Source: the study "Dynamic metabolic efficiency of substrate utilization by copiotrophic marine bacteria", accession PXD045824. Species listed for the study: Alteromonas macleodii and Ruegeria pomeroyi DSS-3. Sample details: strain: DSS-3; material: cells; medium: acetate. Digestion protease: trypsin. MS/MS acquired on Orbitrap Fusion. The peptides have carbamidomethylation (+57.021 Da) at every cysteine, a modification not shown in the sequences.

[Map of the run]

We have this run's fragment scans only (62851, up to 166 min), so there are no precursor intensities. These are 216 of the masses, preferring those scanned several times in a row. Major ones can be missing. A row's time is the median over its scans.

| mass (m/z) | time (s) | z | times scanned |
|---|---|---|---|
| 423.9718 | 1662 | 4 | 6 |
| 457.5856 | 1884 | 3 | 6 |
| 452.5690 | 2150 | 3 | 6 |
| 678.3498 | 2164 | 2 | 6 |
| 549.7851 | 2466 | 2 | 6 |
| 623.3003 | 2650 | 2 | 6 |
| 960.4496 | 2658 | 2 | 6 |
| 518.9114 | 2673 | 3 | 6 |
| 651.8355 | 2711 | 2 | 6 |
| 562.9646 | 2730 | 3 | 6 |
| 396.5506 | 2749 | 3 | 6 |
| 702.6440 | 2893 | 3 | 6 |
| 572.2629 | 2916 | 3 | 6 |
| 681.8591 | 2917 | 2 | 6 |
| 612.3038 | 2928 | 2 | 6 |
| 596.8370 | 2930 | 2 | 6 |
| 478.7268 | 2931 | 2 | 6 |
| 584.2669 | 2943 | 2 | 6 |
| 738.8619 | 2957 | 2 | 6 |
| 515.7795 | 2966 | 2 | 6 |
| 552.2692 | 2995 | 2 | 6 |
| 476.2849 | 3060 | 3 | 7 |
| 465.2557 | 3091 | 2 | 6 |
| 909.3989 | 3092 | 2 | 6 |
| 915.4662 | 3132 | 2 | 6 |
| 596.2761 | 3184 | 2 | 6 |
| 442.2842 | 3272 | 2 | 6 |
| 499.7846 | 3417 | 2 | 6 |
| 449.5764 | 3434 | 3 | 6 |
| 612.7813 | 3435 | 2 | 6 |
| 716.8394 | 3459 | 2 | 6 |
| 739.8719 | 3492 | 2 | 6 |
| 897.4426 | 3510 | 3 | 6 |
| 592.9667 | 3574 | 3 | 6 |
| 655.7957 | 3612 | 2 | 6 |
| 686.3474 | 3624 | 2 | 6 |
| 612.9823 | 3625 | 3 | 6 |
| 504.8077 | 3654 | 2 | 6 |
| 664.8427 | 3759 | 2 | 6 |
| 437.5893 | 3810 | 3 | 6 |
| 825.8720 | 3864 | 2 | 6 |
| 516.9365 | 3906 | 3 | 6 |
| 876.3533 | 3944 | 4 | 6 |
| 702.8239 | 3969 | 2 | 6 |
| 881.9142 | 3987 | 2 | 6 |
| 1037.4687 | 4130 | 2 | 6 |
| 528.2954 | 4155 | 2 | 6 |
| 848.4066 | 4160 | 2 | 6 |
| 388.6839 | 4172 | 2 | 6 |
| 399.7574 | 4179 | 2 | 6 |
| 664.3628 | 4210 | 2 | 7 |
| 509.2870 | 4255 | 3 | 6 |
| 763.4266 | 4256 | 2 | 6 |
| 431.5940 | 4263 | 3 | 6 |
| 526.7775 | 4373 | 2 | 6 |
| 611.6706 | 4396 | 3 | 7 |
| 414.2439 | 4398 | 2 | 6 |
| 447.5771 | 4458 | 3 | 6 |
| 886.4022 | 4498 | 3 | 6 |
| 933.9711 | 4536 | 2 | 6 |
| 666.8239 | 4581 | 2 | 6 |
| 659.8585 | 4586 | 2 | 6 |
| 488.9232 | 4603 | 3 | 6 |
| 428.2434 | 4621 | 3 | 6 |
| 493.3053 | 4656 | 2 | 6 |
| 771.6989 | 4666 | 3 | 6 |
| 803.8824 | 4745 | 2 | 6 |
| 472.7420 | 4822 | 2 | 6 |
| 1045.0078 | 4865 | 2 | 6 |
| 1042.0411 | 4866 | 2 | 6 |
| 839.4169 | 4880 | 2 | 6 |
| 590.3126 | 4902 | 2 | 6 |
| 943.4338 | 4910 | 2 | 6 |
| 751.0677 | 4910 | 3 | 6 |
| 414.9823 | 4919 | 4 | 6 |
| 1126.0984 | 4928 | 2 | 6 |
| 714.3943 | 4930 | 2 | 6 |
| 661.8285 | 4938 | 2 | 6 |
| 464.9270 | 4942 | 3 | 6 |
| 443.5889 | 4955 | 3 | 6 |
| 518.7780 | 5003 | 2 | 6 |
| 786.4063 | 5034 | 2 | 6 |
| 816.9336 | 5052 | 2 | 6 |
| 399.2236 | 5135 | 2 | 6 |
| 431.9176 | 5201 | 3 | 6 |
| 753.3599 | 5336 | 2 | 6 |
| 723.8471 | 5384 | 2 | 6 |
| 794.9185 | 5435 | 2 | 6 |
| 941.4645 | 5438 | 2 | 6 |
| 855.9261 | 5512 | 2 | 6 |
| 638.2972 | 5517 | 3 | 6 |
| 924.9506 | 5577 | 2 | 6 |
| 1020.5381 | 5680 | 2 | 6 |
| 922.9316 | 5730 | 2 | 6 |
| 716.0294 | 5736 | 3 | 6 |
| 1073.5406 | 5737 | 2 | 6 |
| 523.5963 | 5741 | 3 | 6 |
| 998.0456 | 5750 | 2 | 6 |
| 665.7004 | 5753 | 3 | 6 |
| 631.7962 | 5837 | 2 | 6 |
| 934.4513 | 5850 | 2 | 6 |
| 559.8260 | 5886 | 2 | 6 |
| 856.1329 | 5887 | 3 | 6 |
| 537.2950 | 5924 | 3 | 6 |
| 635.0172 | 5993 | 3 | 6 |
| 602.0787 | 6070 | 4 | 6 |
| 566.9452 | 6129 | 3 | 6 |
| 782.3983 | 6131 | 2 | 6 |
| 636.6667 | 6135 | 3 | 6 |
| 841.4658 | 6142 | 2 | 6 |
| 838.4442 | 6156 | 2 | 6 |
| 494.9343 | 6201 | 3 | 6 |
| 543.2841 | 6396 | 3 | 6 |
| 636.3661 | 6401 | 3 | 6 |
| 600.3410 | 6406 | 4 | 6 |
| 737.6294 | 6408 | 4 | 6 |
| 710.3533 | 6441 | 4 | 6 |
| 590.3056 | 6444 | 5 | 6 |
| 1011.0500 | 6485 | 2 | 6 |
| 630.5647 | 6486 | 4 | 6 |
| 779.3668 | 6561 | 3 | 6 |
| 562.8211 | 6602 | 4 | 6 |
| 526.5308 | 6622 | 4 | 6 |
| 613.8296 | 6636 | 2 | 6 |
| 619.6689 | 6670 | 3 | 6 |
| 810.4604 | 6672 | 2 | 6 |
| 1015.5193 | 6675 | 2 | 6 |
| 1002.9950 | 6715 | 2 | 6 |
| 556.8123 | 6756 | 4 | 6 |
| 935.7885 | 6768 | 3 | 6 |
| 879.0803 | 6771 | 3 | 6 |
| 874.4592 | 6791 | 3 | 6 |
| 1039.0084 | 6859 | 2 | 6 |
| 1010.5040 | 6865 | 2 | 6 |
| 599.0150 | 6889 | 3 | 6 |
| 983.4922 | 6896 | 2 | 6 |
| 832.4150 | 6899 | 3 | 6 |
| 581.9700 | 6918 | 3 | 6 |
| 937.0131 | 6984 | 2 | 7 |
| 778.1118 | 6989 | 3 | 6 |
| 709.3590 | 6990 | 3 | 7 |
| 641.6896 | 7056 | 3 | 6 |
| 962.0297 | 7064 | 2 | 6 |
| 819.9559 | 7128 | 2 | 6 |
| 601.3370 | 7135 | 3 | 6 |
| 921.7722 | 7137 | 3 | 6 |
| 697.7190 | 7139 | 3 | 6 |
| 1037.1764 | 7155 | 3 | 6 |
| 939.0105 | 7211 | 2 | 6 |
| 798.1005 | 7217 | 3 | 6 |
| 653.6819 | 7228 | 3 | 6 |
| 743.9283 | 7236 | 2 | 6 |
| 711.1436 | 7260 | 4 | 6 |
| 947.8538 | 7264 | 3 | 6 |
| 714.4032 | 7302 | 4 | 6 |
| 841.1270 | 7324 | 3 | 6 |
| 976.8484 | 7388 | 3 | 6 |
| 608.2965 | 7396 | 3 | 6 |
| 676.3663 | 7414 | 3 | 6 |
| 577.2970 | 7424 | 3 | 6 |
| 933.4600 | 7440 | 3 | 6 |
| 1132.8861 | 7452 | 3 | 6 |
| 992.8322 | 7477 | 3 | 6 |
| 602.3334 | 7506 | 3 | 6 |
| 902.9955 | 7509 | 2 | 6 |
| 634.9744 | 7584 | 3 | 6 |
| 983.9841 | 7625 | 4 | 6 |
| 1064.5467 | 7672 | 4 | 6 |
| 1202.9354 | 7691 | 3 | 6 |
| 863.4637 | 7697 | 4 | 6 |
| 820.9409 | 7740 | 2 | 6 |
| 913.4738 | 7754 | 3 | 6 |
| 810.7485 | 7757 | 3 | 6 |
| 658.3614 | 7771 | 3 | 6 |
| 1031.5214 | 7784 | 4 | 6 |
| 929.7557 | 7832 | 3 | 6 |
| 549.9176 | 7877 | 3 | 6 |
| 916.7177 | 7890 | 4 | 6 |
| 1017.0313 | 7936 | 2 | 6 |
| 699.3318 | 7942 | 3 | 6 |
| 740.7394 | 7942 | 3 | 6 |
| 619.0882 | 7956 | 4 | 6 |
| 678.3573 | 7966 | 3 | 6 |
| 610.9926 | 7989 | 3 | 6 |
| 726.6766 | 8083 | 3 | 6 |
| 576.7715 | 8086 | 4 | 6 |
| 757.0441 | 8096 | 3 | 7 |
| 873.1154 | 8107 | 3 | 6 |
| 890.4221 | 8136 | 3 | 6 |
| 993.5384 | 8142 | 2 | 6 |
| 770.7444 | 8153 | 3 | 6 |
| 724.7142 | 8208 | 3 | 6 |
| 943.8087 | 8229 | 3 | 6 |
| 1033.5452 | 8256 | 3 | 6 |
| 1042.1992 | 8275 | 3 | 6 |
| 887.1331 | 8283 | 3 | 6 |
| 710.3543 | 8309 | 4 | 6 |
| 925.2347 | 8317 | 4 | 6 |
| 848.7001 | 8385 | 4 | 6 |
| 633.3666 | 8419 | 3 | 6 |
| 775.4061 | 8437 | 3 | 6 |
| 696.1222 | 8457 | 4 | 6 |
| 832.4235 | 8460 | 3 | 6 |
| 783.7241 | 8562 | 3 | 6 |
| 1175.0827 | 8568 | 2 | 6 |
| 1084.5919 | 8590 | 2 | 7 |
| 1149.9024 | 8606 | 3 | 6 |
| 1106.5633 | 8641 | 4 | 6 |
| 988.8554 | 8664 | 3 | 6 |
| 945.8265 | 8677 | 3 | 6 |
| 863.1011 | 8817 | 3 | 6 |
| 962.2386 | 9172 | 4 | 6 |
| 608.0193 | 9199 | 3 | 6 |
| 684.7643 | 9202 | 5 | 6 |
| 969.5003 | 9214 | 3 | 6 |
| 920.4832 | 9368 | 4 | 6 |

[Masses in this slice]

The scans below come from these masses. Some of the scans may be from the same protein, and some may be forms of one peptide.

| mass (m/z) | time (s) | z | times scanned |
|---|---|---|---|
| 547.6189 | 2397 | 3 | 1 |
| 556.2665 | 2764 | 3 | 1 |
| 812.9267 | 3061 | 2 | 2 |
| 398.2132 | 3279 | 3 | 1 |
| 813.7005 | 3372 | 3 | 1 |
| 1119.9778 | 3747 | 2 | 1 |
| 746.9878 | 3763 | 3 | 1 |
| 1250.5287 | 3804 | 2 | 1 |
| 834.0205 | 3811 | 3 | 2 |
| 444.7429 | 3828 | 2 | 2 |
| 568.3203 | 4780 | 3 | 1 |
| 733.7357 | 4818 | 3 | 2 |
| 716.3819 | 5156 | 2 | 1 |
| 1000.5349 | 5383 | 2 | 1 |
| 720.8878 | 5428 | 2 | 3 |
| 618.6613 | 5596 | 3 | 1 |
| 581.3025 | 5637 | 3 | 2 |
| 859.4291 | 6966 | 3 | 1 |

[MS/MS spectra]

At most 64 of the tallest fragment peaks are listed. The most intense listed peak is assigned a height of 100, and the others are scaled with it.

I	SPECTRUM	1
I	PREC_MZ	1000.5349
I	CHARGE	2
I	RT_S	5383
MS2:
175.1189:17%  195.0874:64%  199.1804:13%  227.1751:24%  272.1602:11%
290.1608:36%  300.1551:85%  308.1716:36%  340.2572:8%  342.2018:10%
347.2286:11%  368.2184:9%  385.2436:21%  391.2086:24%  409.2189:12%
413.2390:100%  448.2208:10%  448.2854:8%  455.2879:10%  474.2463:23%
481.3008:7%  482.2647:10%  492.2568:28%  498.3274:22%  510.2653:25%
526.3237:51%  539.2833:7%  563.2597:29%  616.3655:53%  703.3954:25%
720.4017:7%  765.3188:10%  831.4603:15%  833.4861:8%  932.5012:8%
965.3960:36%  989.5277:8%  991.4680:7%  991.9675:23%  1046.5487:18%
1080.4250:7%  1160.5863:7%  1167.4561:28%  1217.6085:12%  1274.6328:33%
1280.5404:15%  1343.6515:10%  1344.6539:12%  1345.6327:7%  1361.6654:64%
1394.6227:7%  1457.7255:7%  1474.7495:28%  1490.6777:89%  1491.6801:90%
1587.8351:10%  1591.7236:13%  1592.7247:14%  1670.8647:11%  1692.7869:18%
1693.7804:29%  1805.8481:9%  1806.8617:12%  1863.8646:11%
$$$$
Explained peaks:
* 347.2286 = y3 +SIK
* 616.3655 = y6 +PAT
* 703.3954 = y7 +S
* 831.4603 = y9 +GA
* 932.5012 = y10 +T
* 989.5277 = y11 +G
* 1046.5487 = y12 +G
* 1160.5863 = y13 +N
* 1217.6085 = y14 +G
* 1274.6328 = y15 +G
* 1361.6654 = y16 +S
* 1474.7495 = y17 +I
* 1587.8351 = y18 +L
* 300.1551 = b3 +ADI
* 413.2390 = b4 +I
* 526.3237 = b5 +L
* 1343.6515 = y16-H2O
* 1457.7255 = y17-NH3
* 272.1602 = a3
* 385.2436 = a4
* 498.3274 = a5
* 340.2572 = internal-IIL
* 342.2018 = internal-DII
* 455.2879 = internal-DIIL
* 1344.6539 = y16-H2O iso1
Peptide call: ADIILISGGNGGTGASPATSIK (confidence 99%)
From: Glutamate synthase [NADPH] large chain (gltB, A0A850LJ66)
Likely also present: HGLTTPLLSDAESDVCER/2 at m/z 1000.47, with y1 175.1189, b2 195.0874, b3 308.1716, b4 409.2189, b5 510.2653, y4 563.2597, b7 720.4017, y6 765.3188, b8 833.4861, y8 965.3960, y9 1080.4250, y10 1167.4561, y11 1280.5404, y13 1490.6777, y14 1591.7236, y16 1805.8481

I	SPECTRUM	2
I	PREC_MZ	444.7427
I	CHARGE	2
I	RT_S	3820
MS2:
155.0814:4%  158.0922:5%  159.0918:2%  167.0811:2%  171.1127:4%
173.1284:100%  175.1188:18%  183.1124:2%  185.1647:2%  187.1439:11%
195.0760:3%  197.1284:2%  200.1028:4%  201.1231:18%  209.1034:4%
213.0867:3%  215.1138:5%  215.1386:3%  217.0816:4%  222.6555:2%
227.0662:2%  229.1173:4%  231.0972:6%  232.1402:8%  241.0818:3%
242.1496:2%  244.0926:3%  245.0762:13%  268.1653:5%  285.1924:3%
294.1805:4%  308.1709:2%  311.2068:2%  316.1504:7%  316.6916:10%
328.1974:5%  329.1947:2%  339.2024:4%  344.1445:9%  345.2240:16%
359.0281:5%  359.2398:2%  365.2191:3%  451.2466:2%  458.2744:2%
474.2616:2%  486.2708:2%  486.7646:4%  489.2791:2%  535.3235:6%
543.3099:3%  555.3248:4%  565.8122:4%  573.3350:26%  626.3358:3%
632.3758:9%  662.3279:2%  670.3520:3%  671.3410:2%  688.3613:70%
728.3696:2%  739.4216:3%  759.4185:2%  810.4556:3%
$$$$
Explained peaks:
* 175.1188 = y1 +R
* 232.1402 = y2 +G
* 345.2240 = y3 +I
* 573.3350 = y5 +EV
* 688.3613 = y6 +D
* 201.1231 = b2 +SL
* 316.1504 = b3 +D
* 158.0922 = y1-NH3
* 215.1138 = y2-NH3
* 328.1974 = y3-NH3
* 555.3248 = y5-H2O
* 670.3520 = y6-H2O
* 671.3410 = y6-NH3
* 183.1124 = b2-H2O
* 173.1284 = a2
* 171.1127 = internal-IG
* 217.0816 = internal-DE-CO
* 227.0662 = internal-DE-H2O
* 229.1173 = internal-LD
* 245.0762 = internal-DE
* 344.1445 = internal-DEV
Peptide call: SLDEVIGR (confidence 99%)
From: Glutamate synthase [NADPH] large chain (gltB, A0A850LJ66)

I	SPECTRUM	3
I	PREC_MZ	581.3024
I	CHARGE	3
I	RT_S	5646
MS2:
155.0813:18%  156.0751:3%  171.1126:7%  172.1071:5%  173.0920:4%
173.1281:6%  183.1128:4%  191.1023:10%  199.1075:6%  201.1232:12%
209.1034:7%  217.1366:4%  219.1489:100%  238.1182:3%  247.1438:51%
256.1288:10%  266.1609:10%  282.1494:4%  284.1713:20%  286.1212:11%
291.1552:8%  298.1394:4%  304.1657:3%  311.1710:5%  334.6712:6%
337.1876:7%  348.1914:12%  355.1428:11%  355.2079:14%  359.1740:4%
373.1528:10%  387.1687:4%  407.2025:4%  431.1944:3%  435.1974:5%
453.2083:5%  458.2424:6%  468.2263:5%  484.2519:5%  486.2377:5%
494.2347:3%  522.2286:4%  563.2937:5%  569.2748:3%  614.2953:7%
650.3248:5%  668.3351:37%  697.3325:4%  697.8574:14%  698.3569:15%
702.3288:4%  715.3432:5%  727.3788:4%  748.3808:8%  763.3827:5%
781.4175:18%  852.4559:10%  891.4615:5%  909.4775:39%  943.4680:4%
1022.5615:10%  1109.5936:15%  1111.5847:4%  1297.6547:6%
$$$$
Explained peaks:
* 284.1713 = y2 +HK
* 355.2079 = y3 +A
* 484.2519 = y4 +E
* 291.1552 = y5++ +P
* 668.3351 = y6 +S
* 334.6712 = y6++
* 781.4175 = y7 +L
* 852.4559 = y8 +A
* 909.4775 = y9 +G
* 1022.5615 = y10 +L
* 1109.5936 = y11 +S
* 1297.6547 = y13 +GM
* 697.8574 = y14++ +P
* 748.3808 = y15++ +T
* 247.1438 = b2 +FV
* 348.1914 = b3 +T
* 266.1609 = y2-H2O
* 563.2937 = y5-H2O
* 282.1494 = y5-H2O++
* 650.3248 = y6-H2O
* 891.4615 = y9-H2O
* 702.3288 = b7-H2O
* 943.4680 = b10-H2O
* 219.1489 = a2
* 155.0813 = internal-PG
* 171.1126 = internal-LG
* 173.1281 = internal-VT-CO
* 183.1128 = internal-VT-H2O
* 199.1075 = internal-TP
* 201.1232 = internal-VT
* 209.1034 = internal-AH
* 238.1182 = internal-TPG-H2O
* 256.1288 = internal-TPG
* 286.1212 = internal-PGM
* 298.1394 = internal-PEA
* 373.1528 = internal-PGMS
* 387.1687 = internal-TPGM
* 435.1974 = internal-PEAH
* 486.2377 = internal-PGMSL
* 698.3569 = y14++ iso1
Peptide call: FVTPGMSLGALSPEAHK (confidence 99%)
From: Glutamate synthase [NADPH] large chain (gltB, A0A850LJ66)

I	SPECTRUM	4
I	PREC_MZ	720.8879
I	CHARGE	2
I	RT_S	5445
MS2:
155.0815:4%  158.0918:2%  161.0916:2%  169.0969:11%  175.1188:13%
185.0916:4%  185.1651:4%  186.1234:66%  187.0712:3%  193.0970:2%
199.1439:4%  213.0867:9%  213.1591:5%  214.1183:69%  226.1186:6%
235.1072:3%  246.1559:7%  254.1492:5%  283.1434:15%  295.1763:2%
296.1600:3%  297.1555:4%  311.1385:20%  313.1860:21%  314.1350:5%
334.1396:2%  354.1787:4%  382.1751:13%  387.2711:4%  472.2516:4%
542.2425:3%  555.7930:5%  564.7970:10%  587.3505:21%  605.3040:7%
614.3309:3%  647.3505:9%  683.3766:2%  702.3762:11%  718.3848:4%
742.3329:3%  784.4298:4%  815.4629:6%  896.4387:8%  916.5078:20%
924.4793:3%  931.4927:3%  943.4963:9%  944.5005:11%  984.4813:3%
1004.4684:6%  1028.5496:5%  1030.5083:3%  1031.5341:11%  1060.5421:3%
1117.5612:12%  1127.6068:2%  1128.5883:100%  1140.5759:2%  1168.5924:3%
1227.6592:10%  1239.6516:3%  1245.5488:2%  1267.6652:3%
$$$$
Explained peaks:
* 175.1188 = y1 +R
* 387.2711 = y3 +IV
* 587.3505 = y5 +AE
* 702.3762 = y6 +D
* 815.4629 = y7 +L
* 916.5078 = y8 +T
* 1031.5341 = y9 +D
* 1128.5883 = y10 +P
* 564.7970 = y10++
* 1227.6592 = y11 +V
* 614.3309 = y11++
* 214.1183 = b2 +NV
* 313.1860 = b3 +V
* 158.0918 = y1-NH3
* 555.7930 = y10-H2O++
* 295.1763 = b3-H2O
* 296.1600 = b3-NH3
* 186.1234 = a2
* 185.0916 = internal-PD-CO
* 185.1651 = internal-IV-CO
* 187.0712 = internal-DA
* 199.1439 = internal-VV
* 213.0867 = internal-PD
* 213.1591 = internal-IV
* 314.1350 = internal-PDT
* 542.2425 = internal-PDTLD
Peptide call: NVVPDTLDAEIVR (confidence 99%)
From: Glutamate synthase [NADPH] large chain (gltB, A0A850LJ66)
Likely also present: FYALPQAPQQFK/2 at m/z 719.38, with b2 311.1385, b3 382.1751, y5 647.3505, y6 718.3848, y8 943.4963

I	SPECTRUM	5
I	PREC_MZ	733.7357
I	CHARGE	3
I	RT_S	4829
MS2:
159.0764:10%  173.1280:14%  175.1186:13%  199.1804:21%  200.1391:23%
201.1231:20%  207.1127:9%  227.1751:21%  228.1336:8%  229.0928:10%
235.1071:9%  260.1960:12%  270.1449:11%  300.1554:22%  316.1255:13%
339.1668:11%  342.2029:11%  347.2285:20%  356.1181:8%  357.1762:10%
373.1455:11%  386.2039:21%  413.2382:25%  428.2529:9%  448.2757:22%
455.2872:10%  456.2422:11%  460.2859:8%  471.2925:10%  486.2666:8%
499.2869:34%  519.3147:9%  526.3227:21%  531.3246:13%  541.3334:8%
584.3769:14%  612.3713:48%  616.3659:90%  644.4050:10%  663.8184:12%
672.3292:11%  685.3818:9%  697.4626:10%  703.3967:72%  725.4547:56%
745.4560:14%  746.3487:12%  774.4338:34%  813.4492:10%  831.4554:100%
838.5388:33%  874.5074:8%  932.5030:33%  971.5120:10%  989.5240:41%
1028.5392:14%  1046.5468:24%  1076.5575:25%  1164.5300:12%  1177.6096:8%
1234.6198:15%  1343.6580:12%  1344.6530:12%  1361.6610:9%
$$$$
Compared with scan 1, this peptide measures about 199.13 Da heavier. Shared peaks include that scan's y3, y6, y7, y9, y10, y11, y12 and y16. Moved by the same mass: that scan's b3 to 499.2869 (b5 here), b4 to 612.3713 (b6 here), b5 to 725.4547 (b7 here).
Explained peaks:
* 260.1960 = y2 +IK
* 347.2285 = y3 +S
* 448.2757 = y4 +T
* 519.3147 = y5 +A
* 616.3659 = y6 +P
* 703.3967 = y7 +S
* 774.4338 = y8 +A
* 831.4554 = y9 +G
* 932.5030 = y10 +T
* 989.5240 = y11 +G
* 1046.5468 = y12 +G
* 1361.6610 = y16
* 200.1391 = b2 +AK
* 386.2039 = b4 +AD
* 499.2869 = b5 +I
* 612.3713 = b6 +I
* 725.4547 = b7 +L
* 838.5388 = b8 +I
* 685.3818 = y7-H2O
* 813.4492 = y9-H2O
* 971.5120 = y11-H2O
* 1028.5392 = y12-H2O
* 1343.6580 = y16-H2O
* 672.3292 = y16-H2O++
* 471.2925 = a5
* 584.3769 = a6
* 697.4626 = a7
* 159.0764 = internal-GT
* 173.1280 = internal-IS-CO
* 199.1804 = internal-II-CO
* 201.1231 = internal-IS
* 227.1751 = internal-II
* 229.0928 = internal-GGN
* 270.1449 = internal-PAT
* 300.1554 = internal-ADI
* 316.1255 = internal-SGGN
* 342.2029 = internal-DII
* 357.1762 = internal-SPAT
* 413.2382 = internal-ADII
* 428.2529 = internal-KADI
* 455.2872 = internal-DIIL
* 1344.6530 = y16-H2O iso1
Peptide call: AKADIILISGGNGGTGASPATSIK (confidence 99%)
From: Glutamate synthase [NADPH] large chain (gltB, A0A850LJ66)

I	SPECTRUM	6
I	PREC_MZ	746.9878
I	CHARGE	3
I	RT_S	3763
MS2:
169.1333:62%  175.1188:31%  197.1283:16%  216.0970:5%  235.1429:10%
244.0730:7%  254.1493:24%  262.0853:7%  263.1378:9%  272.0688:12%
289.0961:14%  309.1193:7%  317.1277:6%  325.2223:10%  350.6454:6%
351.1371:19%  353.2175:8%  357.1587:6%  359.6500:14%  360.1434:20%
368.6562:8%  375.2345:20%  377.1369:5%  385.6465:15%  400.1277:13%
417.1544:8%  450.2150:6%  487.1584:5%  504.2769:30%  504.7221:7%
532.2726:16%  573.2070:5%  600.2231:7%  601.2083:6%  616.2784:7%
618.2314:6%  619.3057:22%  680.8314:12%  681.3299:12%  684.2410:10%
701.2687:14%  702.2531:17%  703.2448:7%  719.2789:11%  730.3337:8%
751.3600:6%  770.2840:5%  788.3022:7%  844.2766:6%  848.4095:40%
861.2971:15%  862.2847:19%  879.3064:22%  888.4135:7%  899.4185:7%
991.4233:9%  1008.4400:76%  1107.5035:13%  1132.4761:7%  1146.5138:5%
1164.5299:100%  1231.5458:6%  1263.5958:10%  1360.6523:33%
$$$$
Explained peaks:
* 175.1188 = y1 +R
* 375.2345 = y3 +SL
* 504.2769 = y4 +E
* 619.3057 = y5 +D
* 848.4095 = y7 +TQ
* 1008.4400 = y8 +C
* 504.7221 = y8++
* 1107.5035 = y9 +V
* 1164.5299 = y10 +G
* 1263.5958 = y11 +V
* 1360.6523 = y12 +P
* 680.8314 = y12++
* 289.0961 = b2 +QC
* 417.1544 = b3 +Q
* 618.2314 = b5 +SN
* 719.2789 = b6 +T
* 879.3064 = b7 +C
* 730.3337 = y6-NH3
* 1146.5138 = y10-H2O
* 272.0688 = b2-NH3
* 400.1277 = b3-NH3
* 487.1584 = b4-NH3
* 600.2231 = b5-H2O
* 601.2083 = b5-NH3
* 701.2687 = b6-H2O
* 702.2531 = b6-NH3
* 861.2971 = b7-H2O
* 862.2847 = b7-NH3
* 169.1333 = internal-PV-CO
* 197.1283 = internal-PV
* 216.0970 = internal-QS
* 244.0730 = internal-TC-H2O
* 254.1493 = internal-PVG
* 262.0853 = internal-TC
* 317.1277 = internal-GVC
* 353.2175 = internal-PVGV
* 357.1587 = internal-CPV
* 681.3299 = y12++ iso1
Peptide call: QCQSNTCPVGVCTQDESLR (confidence 99%)
From: Glutamate synthase [NADPH] large chain (gltB, A0A850LJ66)
Likely also present: YVVEDHGYQMPR/2 at m/z 747.34, with b2 263.1378, y6 751.3600, y7 888.4135, y9 1132.4761, y10 1231.5458

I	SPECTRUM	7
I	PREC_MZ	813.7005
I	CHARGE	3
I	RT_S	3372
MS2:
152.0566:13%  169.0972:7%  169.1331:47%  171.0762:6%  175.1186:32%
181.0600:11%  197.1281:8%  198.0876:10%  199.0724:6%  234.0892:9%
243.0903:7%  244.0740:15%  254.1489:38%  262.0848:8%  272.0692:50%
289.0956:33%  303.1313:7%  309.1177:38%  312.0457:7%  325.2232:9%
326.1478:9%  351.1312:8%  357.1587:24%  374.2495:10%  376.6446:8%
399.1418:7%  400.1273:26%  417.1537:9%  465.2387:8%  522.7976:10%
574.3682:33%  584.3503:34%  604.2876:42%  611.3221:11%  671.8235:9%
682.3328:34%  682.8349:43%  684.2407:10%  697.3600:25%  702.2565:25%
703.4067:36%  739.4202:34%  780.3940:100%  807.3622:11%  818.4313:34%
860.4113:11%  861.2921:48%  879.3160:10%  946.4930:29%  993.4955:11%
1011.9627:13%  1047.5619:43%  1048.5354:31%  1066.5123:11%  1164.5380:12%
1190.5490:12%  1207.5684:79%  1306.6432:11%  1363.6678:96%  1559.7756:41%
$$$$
Explained peaks:
* 374.2495 = y3 +RAK
* 574.3682 = y5 +SL
* 703.4067 = y6 +E
* 818.4313 = y7 +D
* 946.4930 = y8 +Q
* 1207.5684 = y10 +CT
* 604.2876 = y10++
* 1306.6432 = y11 +V
* 1363.6678 = y12 +G
* 682.3328 = y12++
* 1559.7756 = y14 +PV
* 780.3940 = y14++
* 860.4113 = y15++ +C
* 289.0956 = b2 +QC
* 417.1537 = b3 +Q
* 879.3160 = b7
* 465.2387 = y8-NH3++
* 1190.5490 = y10-NH3
* 272.0692 = b2-NH3
* 399.1418 = b3-H2O
* 400.1273 = b3-NH3
* 702.2565 = b6-NH3
* 861.2921 = b7-H2O
* 807.3622 = parent-H2O+++
* 169.1331 = internal-PV-CO
* 197.1281 = internal-PV
* 234.0892 = internal-TC-CO
* 244.0740 = internal-TC-H2O
* 254.1489 = internal-PVG
* 262.0848 = internal-TC
* 303.1313 = internal-SNT
* 357.1587 = internal-CPV
* 682.8349 = y12++ iso1
Peptide call: QCQSNTCPVGVCTQDESLRAK as its M+1 isotope (confidence 95%); or QCQSN[Deamidated]TCPVGVCTQDESLRAK (confidence 5%)
From: Glutamate synthase [NADPH] large chain (gltB, A0A850LJ66)

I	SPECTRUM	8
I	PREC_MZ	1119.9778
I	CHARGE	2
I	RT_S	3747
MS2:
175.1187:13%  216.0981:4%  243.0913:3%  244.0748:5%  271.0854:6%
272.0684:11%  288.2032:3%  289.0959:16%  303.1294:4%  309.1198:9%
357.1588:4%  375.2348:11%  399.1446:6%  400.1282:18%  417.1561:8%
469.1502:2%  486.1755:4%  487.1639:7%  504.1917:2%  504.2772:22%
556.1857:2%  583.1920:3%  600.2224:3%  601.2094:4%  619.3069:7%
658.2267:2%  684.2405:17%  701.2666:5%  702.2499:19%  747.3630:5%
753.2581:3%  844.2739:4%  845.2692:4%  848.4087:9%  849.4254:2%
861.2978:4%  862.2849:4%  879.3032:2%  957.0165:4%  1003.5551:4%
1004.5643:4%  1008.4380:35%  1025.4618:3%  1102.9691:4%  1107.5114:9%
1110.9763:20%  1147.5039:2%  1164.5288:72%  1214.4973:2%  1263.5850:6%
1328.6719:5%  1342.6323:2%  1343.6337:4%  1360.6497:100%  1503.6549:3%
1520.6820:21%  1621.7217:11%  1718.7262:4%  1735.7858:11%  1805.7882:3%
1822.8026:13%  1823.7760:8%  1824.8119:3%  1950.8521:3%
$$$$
Same neutral mass as scan 6, at another charge and at about the same time. Shared peaks include that scan's y4, y5, y7, y8, y9, y10, y11 and y12.
Explained peaks:
* 175.1187 = y1 +R
* 288.2032 = y2 +L
* 375.2348 = y3 +S
* 504.2772 = y4 +E
* 619.3069 = y5 +D
* 747.3630 = y6 +Q
* 848.4087 = y7 +T
* 1008.4380 = y8 +C
* 1107.5114 = y9 +V
* 1164.5288 = y10 +G
* 1263.5850 = y11 +V
* 1360.6497 = y12 +P
* 1520.6820 = y13 +C
* 1621.7217 = y14 +T
* 1735.7858 = y15 +N
* 1822.8026 = y16 +S
* 1950.8521 = y17 +Q
* 289.0959 = b2 +QC
* 417.1561 = b3 +Q
* 504.1917 = b4 +S
* 879.3032 = b7 +NTC
* 1147.5039 = y10-NH3
* 1342.6323 = y12-H2O
* 1343.6337 = y12-NH3
* 1503.6549 = y13-NH3
* 1718.7262 = y15-NH3
* 1805.7882 = y16-NH3
* 271.0854 = b2-H2O
* 272.0684 = b2-NH3
* 399.1446 = b3-H2O
* 400.1282 = b3-NH3
* 486.1755 = b4-H2O
* 487.1639 = b4-NH3
* 600.2224 = b5-H2O
* 601.2094 = b5-NH3
* 701.2666 = b6-H2O
* 702.2499 = b6-NH3
* 861.2978 = b7-H2O
* 862.2849 = b7-NH3
* 1214.4973 = b11-NH3
* 1110.9763 = parent-H2O++
* 216.0981 = internal-QS
* 303.1294 = internal-SNT
* 357.1588 = internal-CPV
Peptide call: QCQSNTCPVGVCTQDESLR (confidence 99%)
From: Glutamate synthase [NADPH] large chain (gltB, A0A850LJ66)

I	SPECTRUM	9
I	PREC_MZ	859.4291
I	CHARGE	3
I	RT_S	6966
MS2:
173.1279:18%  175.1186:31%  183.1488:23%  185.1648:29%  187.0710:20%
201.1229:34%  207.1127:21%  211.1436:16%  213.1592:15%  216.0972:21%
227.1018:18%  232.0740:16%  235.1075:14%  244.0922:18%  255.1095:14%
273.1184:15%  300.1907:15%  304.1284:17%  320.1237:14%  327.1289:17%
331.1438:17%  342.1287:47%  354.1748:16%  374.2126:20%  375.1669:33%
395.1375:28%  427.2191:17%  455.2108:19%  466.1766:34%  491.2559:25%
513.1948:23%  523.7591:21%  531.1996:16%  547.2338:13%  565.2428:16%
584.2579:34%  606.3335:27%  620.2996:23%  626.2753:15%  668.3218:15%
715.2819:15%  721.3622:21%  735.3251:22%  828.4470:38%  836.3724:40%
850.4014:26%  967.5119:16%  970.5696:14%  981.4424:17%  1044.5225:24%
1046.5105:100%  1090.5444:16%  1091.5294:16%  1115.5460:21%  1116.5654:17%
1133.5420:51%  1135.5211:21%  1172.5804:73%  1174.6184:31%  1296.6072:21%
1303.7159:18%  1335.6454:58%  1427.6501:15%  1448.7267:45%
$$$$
Explained peaks:
* 175.1186 = y1 +R
* 374.2126 = y4 +AAG
* 828.4470 = y8
* 1044.5225 = y10 +TD
* 1115.5460 = y11 +A
* 1172.5804 = y12 +G
* 1335.6454 = y13 +Y
* 668.3218 = y13++
* 1448.7267 = y14 +L
* 187.0710 = b2 +AD
* 531.1996 = b5 +ENT
* 513.1948 = b5-H2O
* 626.2753 = b6-H2O
* 255.1095 = internal-GNT-H2O
* 273.1184 = internal-GNT
Peptide call: ADENTIIGNTVLYGATDGHLFAAGR (confidence 90%)
From: Glutamate synthase [NADPH] large chain (gltB, A0A850LJ66)

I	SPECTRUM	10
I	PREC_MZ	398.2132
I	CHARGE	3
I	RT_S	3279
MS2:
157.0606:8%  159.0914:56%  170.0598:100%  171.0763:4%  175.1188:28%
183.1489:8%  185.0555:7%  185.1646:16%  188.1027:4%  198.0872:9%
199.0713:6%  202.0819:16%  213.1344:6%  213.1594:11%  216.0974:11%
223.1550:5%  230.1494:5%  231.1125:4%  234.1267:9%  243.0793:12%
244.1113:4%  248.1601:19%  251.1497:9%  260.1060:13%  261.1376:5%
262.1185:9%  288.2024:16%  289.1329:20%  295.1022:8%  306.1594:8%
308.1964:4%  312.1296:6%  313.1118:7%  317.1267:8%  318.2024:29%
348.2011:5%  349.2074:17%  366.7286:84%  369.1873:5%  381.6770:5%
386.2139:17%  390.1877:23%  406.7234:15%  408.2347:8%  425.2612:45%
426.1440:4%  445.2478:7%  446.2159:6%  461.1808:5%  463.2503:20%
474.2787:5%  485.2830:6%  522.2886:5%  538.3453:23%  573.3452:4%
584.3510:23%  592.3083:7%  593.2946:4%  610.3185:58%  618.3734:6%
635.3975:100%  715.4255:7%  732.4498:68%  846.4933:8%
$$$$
Explained peaks:
* 175.1188 = y1 +R
* 288.2024 = y2 +L
* 425.2612 = y3 +H
* 213.1344 = y3++
* 538.3453 = y4 +I
* 635.3975 = y5 +P
* 318.2024 = y5++
* 732.4498 = y6 +P
* 366.7286 = y6++
* 846.4933 = y7 +N
* 260.1060 = b2 +MQ
* 461.1808 = b4 +SN
* 408.2347 = y3-NH3
* 618.3734 = y5-NH3
* 715.4255 = y6-NH3
* 522.2886 = y9-H2O++
* 243.0793 = b2-NH3
* 188.1027 = internal-QS-CO
* 198.0872 = internal-QS-H2O
* 202.0819 = internal-SN
* 216.0974 = internal-QS
* 223.1550 = internal-IH-CO
* 251.1497 = internal-IH
* 308.1964 = internal-PPI
* 348.2011 = internal-PIH
Peptide call: MQSNPPIHLR (confidence 99%)
From: Glutamate synthase [NADPH] large chain (gltB, A0A850LJ66)

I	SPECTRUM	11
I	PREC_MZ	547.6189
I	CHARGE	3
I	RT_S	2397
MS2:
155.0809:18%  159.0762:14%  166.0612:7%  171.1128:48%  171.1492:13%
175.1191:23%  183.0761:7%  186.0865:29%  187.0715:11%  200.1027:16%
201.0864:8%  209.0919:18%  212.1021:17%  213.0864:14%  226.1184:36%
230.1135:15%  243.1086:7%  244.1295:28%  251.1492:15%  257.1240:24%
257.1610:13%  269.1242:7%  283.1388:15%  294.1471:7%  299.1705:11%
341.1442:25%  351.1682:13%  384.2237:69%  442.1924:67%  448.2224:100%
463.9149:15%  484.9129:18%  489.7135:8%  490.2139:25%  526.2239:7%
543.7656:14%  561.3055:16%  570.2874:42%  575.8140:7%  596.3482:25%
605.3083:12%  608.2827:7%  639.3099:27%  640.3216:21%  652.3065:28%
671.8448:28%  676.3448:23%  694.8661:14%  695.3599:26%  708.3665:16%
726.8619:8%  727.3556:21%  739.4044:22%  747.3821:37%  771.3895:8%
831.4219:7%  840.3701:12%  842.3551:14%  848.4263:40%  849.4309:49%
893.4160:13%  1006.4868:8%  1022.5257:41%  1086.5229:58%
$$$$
Explained peaks:
* 294.1471 = y2 +M[Oxidation]K
* 351.1682 = y3 +G
* 448.2224 = y4 +P
* 561.3055 = y5 +L
* 1086.5229 = y11
* 543.7656 = y11++
* 671.8448 = y14++ +GAK
* 771.3895 = y16++ +AQ
* 171.1128 = b2 +VA
* 299.1705 = b3 +Q
* 384.2237 = y4-CH4SO
* 739.4044 = y8-CH4SO
* 1022.5257 = y11-CH4SO
* 726.8619 = y15-H2O++
* 727.3556 = y15-NH3++
* 243.1086 = internal-GGQ
* 257.1240 = internal-AQG
* 257.1610 = internal-GAK
* 341.1442 = internal-PGEG
* 526.2239 = internal-PGEGGQ
Peptide call: VAQGAKPGEGGQLPGM[Oxidation]K (confidence 99%)
From: Glutamate synthase [NADPH] large chain (gltB, A0A850LJ66)
Likely also present: DKTAAMEAVR/2 at m/z 546.28, with y1 175.1191, b2 244.1295, y5 605.3083, y6 676.3448, y7 747.3821, y8 848.4263

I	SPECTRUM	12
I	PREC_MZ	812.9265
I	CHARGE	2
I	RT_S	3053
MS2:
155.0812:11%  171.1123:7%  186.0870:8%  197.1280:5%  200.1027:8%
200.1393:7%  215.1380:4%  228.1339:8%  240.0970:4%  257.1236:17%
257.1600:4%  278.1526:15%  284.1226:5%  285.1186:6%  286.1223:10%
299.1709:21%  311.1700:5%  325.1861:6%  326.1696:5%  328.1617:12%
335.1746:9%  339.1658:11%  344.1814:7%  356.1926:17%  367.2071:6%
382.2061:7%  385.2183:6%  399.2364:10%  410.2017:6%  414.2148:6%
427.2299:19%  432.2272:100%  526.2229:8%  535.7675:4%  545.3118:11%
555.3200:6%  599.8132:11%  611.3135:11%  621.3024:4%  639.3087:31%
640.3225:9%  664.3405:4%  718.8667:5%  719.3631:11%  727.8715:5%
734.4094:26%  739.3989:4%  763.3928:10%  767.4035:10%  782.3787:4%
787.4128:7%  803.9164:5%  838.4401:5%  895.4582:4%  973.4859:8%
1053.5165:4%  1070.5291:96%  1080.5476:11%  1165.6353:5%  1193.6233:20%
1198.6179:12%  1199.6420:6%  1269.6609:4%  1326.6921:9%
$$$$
Compared with scan 11, this peptide measures about 16.00 Da lighter. The peaks in common include scan 11's b2 and b3. Shifted by that mass: scan 11's y2 to 278.1526, y3 to 335.1746, y4 to 432.2272, y5 to 545.3118, y11 to 1070.5291.
Explained peaks:
* 278.1526 = y2 +MK
* 335.1746 = y3 +G
* 432.2272 = y4 +P
* 545.3118 = y5 +L
* 787.4128 = y8 +GGQ
* 1070.5291 = y11 +PGE
* 535.7675 = y11++
* 1198.6179 = y12 +K
* 599.8132 = y12++
* 1269.6609 = y13 +A
* 1326.6921 = y14 +G
* 727.8715 = y15++ +Q
* 763.3928 = y16++ +A
* 171.1123 = b2 +VA
* 299.1709 = b3 +Q
* 356.1926 = b4 +G
* 427.2299 = b5 +A
* 555.3200 = b6 +K
* 838.4401 = b9 +PGE
* 895.4582 = b10 +G
* 1080.5476 = b12 +GQ
* 1193.6233 = b13 +L
* 414.2148 = y4-H2O
* 718.8667 = y15-H2O++
* 719.3631 = y15-NH3++
* 339.1658 = b4-NH3
* 410.2017 = b5-NH3
* 399.2364 = a5
* 1165.6353 = a13
* 803.9164 = parent-H2O++
* 155.0812 = internal-PG
* 186.0870 = internal-QG
* 200.1027 = internal-AQ
* 200.1393 = internal-AK
* 257.1236 = internal-AQG
* 257.1600 = internal-GAK
* 284.1226 = internal-PGE
* 286.1223 = internal-PGM
* 328.1617 = internal-AQGA
* 385.2183 = internal-QGAK
* 526.2229 = internal-PGEGGQ
Peptide call: VAQGAKPGEGGQLPGMK (confidence 99%)
From: Glutamate synthase [NADPH] large chain (gltB, A0A850LJ66)

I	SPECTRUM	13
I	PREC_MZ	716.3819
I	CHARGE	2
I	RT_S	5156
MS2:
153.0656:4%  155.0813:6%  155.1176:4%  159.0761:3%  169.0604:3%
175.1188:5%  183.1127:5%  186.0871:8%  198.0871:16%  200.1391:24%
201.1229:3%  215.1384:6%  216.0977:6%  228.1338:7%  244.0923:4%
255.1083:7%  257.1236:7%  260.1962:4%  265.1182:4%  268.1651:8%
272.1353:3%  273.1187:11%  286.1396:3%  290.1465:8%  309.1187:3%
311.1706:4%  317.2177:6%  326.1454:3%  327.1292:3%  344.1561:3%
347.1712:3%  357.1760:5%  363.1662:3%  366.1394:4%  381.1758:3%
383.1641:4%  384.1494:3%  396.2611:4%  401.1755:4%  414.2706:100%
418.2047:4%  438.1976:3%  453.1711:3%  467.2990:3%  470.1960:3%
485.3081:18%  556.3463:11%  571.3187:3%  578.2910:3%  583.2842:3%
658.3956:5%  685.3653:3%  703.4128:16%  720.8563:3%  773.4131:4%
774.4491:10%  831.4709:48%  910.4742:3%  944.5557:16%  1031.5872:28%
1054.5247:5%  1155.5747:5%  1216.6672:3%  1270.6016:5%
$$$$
Explained peaks:
* 260.1962 = y2 +LK
* 317.2177 = y3 +G
* 414.2706 = y4 +P
* 485.3081 = y5 +A
* 556.3463 = y6 +A
* 703.4128 = y7 +F
* 774.4491 = y8 +A
* 831.4709 = y9 +G
* 944.5557 = y10 +L
* 1031.5872 = y11 +S
* 1216.6672 = y13 +GQ
* 216.0977 = b3 +GSA
* 273.1187 = b4 +G
* 401.1755 = b5 +Q
* 396.2611 = y4-H2O
* 571.3187 = y12-H2O++
* 198.0871 = b3-H2O
* 255.1083 = b4-H2O
* 383.1641 = b5-H2O
* 384.1494 = b5-NH3
* 470.1960 = b6-H2O
* 583.2842 = b7-H2O
* 155.0813 = internal-PG
* 159.0761 = internal-SA
* 183.1127 = internal-SL-H2O
* 186.0871 = internal-GQ
* 201.1229 = internal-SL
* 257.1236 = internal-AGQ
* 268.1651 = internal-PGL
* 344.1561 = internal-SAGQ
* 347.1712 = internal-GAFA
Peptide call: GSAGQSLGAFAAPGLK (confidence 99%)
From: Glutamate synthase [NADPH] large chain (gltB, A0A850LJ66)

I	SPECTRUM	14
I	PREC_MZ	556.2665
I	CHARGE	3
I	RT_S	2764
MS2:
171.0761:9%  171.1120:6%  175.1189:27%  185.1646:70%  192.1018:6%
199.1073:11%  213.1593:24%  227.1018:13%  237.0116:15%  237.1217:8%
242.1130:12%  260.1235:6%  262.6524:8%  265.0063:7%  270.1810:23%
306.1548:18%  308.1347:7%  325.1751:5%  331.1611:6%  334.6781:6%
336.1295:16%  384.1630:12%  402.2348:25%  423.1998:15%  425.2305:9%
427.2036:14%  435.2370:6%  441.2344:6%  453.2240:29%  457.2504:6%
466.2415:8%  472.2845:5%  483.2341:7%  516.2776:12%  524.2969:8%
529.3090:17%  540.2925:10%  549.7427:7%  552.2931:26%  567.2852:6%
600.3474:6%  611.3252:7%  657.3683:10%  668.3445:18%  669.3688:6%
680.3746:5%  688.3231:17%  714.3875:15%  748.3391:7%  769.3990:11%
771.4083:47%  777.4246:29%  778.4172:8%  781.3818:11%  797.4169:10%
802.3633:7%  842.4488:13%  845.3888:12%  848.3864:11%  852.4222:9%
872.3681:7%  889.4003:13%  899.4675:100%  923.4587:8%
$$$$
Explained peaks:
* 402.2348 = y4
* 516.2776 = y5 +N
* 688.3231 = y7 +GD
* 802.3633 = y8 +N
* 889.4003 = y9 +S
* 306.1548 = b3 +PAH
* 453.2240 = b4 +F
* 552.2931 = b5 +V
* 325.1751 = b6++ +P
* 872.3681 = y9-NH3
* 549.7427 = y11-NH3++
* 425.2305 = a4
* 524.2969 = a5
Peptide call: PAHFVPESNGDNPSAK (confidence 99%)
From: Glutamate synthase [NADPH] large chain (gltB, A0A850LJ66)

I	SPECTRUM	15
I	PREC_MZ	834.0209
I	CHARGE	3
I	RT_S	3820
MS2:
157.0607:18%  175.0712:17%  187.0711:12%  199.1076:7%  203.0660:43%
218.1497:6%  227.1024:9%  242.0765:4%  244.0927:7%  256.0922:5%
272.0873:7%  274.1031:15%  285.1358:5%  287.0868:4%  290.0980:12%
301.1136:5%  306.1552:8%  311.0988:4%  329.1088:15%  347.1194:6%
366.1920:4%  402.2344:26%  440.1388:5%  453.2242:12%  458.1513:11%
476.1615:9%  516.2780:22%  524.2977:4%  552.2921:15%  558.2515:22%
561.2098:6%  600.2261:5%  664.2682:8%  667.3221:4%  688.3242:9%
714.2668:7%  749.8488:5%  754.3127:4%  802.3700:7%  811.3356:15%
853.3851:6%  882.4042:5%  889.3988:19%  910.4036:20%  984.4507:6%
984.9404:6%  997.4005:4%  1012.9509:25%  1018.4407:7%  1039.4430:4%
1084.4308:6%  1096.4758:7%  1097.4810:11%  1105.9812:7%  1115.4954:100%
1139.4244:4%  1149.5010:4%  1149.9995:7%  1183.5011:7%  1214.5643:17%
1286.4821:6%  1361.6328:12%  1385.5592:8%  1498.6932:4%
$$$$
Compared with scan 14, this peptide measures about 833.26 Da heavier. Shared peaks include that scan's y4, y5, y7, y8 and y9. Shifted by that mass: scan 14's b3 to 1139.4244 (b12 here), b4 to 1286.4821 (b13 here), b5 to 1385.5592 (b14 here).
Explained peaks:
* 218.1497 = y2 +AK
* 402.2344 = y4 +PS
* 516.2780 = y5 +N
* 688.3242 = y7 +GD
* 802.3700 = y8 +N
* 889.3988 = y9 +S
* 1018.4407 = y10 +E
* 1115.4954 = y11 +P
* 558.2515 = y11++
* 1214.5643 = y12 +V
* 1361.6328 = y13 +F
* 1498.6932 = y14 +H
* 749.8488 = y14++
* 1012.9509 = y20++
* 1105.9812 = y22++ +GE
* 1149.5010 = y23++ +S
* 203.0660 = b2 +SD
* 290.0980 = b3 +S
* 347.1194 = b4 +G
* 476.1615 = b5 +E
* 1139.4244 = b12
* 1286.4821 = b13 +F
* 1385.5592 = b14 +V
* 1097.4810 = y11-H2O
* 882.4042 = y17-H2O++
* 272.0873 = b3-H2O
* 329.1088 = b4-H2O
* 458.1513 = b5-H2O
* 561.2098 = b12-H2O++
* 175.0712 = a2
* 187.0711 = internal-GE
* 199.1076 = internal-PE-CO
* 227.1024 = internal-PE
* 244.0927 = internal-GEG
* 256.0922 = internal-SGE-H2O
* 274.1031 = internal-SGE
* 285.1358 = internal-HF
* 301.1136 = internal-GEGG
* 306.1552 = internal-PAH
* 453.2242 = internal-PAHF
* 552.2921 = internal-PAHFV
* 600.2261 = internal-PESNGD
* 1149.9995 = y23++ iso1
Peptide call: SDSGEGGEDPAHFVPESNGDNPSAK (confidence 99%)
From: Glutamate synthase [NADPH] large chain (gltB, A0A850LJ66)

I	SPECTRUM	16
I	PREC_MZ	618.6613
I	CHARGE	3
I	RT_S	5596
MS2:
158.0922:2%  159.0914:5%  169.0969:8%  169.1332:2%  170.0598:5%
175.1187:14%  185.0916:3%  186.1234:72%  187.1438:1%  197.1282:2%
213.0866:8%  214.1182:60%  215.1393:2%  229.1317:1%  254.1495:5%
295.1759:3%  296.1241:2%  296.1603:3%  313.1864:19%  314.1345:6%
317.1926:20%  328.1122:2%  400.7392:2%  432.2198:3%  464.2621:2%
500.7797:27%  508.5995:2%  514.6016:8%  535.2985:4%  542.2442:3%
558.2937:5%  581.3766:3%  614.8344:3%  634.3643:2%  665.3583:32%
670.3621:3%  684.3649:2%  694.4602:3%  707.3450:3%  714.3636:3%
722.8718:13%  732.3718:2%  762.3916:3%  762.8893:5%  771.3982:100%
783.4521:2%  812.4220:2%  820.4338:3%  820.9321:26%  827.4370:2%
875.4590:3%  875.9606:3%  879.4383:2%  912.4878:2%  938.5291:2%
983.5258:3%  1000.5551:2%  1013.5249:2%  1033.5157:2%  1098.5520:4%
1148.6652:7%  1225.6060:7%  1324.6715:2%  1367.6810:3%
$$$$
Relative to scan 4, the neutral mass is about 413.20 Da heavier. Recurring here: scan 4's b2, b3 and y1. Moved by the same mass, divided by the ion's charge: scan 4's y5 to 1000.5551 (y9 here), y10++ to 771.3982 (y14++ here), y11++ to 820.9321 (y15++ here).
Explained peaks:
* 175.1187 = y1 +R
* 317.1926 = y3 +AA
* 432.2198 = y4 +D
* 400.7392 = y7++ +IVR
* 1000.5551 = y9 +AE
* 500.7797 = y9++
* 558.2937 = y10++ +D
* 614.8344 = y11++ +L
* 665.3583 = y12++ +T
* 722.8718 = y13++ +D
* 771.3982 = y14++ +P
* 514.6016 = y14+++
* 820.9321 = y15++ +V
* 214.1182 = b2 +NV
* 313.1864 = b3 +V
* 158.0922 = y1-NH3
* 229.1317 = y2-NH3
* 670.3621 = y6-NH3
* 783.4521 = y7-NH3
* 912.4878 = y8-NH3
* 983.5258 = y9-NH3
* 1098.5520 = y10-NH3
* 714.3636 = y13-NH3++
* 762.3916 = y14-H2O++
* 762.8893 = y14-NH3++
* 812.4220 = y15-NH3++
* 295.1759 = b3-H2O
* 296.1603 = b3-NH3
* 186.1234 = a2
* 169.1332 = internal-VP-CO
* 185.0916 = internal-PD-CO
* 187.1438 = internal-TL-CO
* 197.1282 = internal-VP
* 213.0866 = internal-PD
* 215.1393 = internal-TL
* 296.1241 = internal-PDT-H2O
* 314.1345 = internal-PDT
* 542.2442 = internal-PDTLD
Peptide call: NVVPDTLDAEIVRDAAR (confidence 99%)
From: Glutamate synthase [NADPH] large chain (gltB, A0A850LJ66)
Likely also present: WQAEGHPIEDLPPVIR/3 at m/z 619.66, with y5 581.3766, y6 694.4602, y8 938.5291, y10 1148.6652

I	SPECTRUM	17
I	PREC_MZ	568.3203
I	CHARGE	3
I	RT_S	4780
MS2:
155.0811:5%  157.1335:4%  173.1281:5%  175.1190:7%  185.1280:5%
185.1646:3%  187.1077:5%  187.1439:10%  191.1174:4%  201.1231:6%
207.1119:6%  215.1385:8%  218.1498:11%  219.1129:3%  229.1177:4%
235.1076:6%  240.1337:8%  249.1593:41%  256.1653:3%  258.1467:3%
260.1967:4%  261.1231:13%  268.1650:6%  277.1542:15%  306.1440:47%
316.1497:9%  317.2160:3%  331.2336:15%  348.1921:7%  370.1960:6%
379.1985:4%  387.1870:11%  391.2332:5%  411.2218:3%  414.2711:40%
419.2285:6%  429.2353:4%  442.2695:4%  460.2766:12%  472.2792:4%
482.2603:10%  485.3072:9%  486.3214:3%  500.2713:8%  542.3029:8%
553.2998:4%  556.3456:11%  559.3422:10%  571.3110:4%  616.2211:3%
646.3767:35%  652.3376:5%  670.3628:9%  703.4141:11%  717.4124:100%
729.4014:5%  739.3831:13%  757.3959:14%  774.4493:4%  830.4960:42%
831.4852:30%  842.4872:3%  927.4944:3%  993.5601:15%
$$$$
Explained peaks:
* 260.1967 = y2 +LK
* 317.2160 = y3 +G
* 414.2711 = y4 +P
* 485.3072 = y5 +A
* 556.3456 = y6 +A
* 703.4141 = y7 +F
* 774.4493 = y8 +A
* 542.3029 = b6
* 670.3628 = b7 +Q
* 757.3959 = b8 +S
* 379.1985 = b8++
* 927.4944 = b10 +LG
* 739.3831 = b8-H2O
* 370.1960 = b8-H2O++
* 729.4014 = a8
* 240.1337 = internal-AAP
* 258.1467 = internal-SLG
* 268.1650 = internal-PGL
Peptide call: LRGSAGQSLGAFAAPGLK as its M+2 isotope (confidence 99%)
From: Glutamate synthase [NADPH] large chain (gltB, A0A850LJ66)

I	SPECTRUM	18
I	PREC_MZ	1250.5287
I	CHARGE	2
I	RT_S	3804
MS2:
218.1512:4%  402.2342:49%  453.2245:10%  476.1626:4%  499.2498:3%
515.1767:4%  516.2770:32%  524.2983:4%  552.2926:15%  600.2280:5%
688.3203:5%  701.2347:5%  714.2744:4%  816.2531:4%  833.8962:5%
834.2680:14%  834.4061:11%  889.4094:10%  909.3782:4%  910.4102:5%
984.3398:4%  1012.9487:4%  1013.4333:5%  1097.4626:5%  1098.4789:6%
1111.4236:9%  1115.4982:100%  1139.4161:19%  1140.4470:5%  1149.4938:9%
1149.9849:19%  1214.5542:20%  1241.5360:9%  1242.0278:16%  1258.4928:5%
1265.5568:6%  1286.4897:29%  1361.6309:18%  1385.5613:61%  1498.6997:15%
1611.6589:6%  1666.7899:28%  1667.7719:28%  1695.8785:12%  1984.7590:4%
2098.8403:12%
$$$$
Same neutral mass as scan 15, at another charge and at about the same time. The peaks in common include scan 15's y7, y9, y11, y12, y13, y14, y20++ and y23++.
Explained peaks:
* 218.1512 = y2 +AK
* 402.2342 = y4 +PS
* 516.2770 = y5 +N
* 688.3203 = y7 +GD
* 889.4094 = y9 +SN
* 1115.4982 = y11 +PE
* 1214.5542 = y12 +V
* 1361.6309 = y13 +F
* 1498.6997 = y14 +H
* 1666.7899 = y16 +PA
* 833.8962 = y16++
* 1012.9487 = y20++
* 1149.4938 = y23++ +SGE
* 476.1626 = b5
* 834.2680 = b9
* 1139.4161 = b12 +PAH
* 1286.4897 = b13 +F
* 1385.5613 = b14 +V
* 1611.6589 = b16 +PE
* 1984.7590 = b20
* 2098.8403 = b21 +N
* 499.2498 = y5-NH3
* 1098.4789 = y11-NH3
* 1097.4626 = y22-NH3++
* 515.1767 = b6-H2O
* 701.2347 = b8-H2O
* 816.2531 = b9-H2O
* 984.3398 = b11-H2O
* 1111.4236 = a12
* 1258.4928 = a13
* 1241.5360 = parent-H2O++
* 1242.0278 = parent-NH3++
* 453.2245 = internal-PAHF
* 552.2926 = internal-PAHFV
* 600.2280 = internal-PESNGD
Peptide call: SDSGEGGEDPAHFVPESNGDNPSAK (confidence 99%)
From: Glutamate synthase [NADPH] large chain (gltB, A0A850LJ66)

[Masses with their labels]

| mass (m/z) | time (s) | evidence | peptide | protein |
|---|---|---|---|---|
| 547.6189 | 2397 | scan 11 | VAQGAKPGEGGQLPGM[Oxidation]K | gltB |
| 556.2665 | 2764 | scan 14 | PAHFVPESNGDNPSAK | gltB |
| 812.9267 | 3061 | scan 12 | VAQGAKPGEGGQLPGMK | gltB |
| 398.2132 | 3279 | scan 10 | MQSNPPIHLR | gltB |
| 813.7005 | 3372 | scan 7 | QCQSNTCPVGVCTQDESLRAK as its M+1 isotope | gltB |
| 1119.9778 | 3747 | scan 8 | QCQSNTCPVGVCTQDESLR | gltB |
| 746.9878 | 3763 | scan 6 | QCQSNTCPVGVCTQDESLR | gltB |
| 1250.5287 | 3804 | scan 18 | SDSGEGGEDPAHFVPESNGDNPSAK | gltB |
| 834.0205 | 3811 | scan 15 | SDSGEGGEDPAHFVPESNGDNPSAK | gltB |
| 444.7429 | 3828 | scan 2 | SLDEVIGR | gltB |
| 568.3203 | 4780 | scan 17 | LRGSAGQSLGAFAAPGLK as its M+2 isotope | gltB |
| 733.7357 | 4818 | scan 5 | AKADIILISGGNGGTGASPATSIK | gltB |
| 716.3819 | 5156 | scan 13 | GSAGQSLGAFAAPGLK | gltB |
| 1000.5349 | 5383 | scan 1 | ADIILISGGNGGTGASPATSIK | gltB |
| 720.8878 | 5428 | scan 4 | NVVPDTLDAEIVR | gltB |
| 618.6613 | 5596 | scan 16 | NVVPDTLDAEIVRDAAR | gltB |
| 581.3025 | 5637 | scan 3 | FVTPGMSLGALSPEAHK | gltB |
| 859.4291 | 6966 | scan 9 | ADENTIIGNTVLYGATDGHLFAAGR | gltB |

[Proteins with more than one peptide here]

- Scans 1, 2, 3, 4, 5, 6, 7, 8, 9, 10, 11, 12, 13, 14, 15, 16, 17 and 18: 15 peptides of Glutamate synthase [NADPH] large chain (gltB, A0A850LJ66). These scans cover residues 846-855, 882-898, 911-935, 961-977, 1045-1068, 1136-1156, 1186-1193, 1234-1250, 1298-1315 and 1347-1371 of its 1510 residues.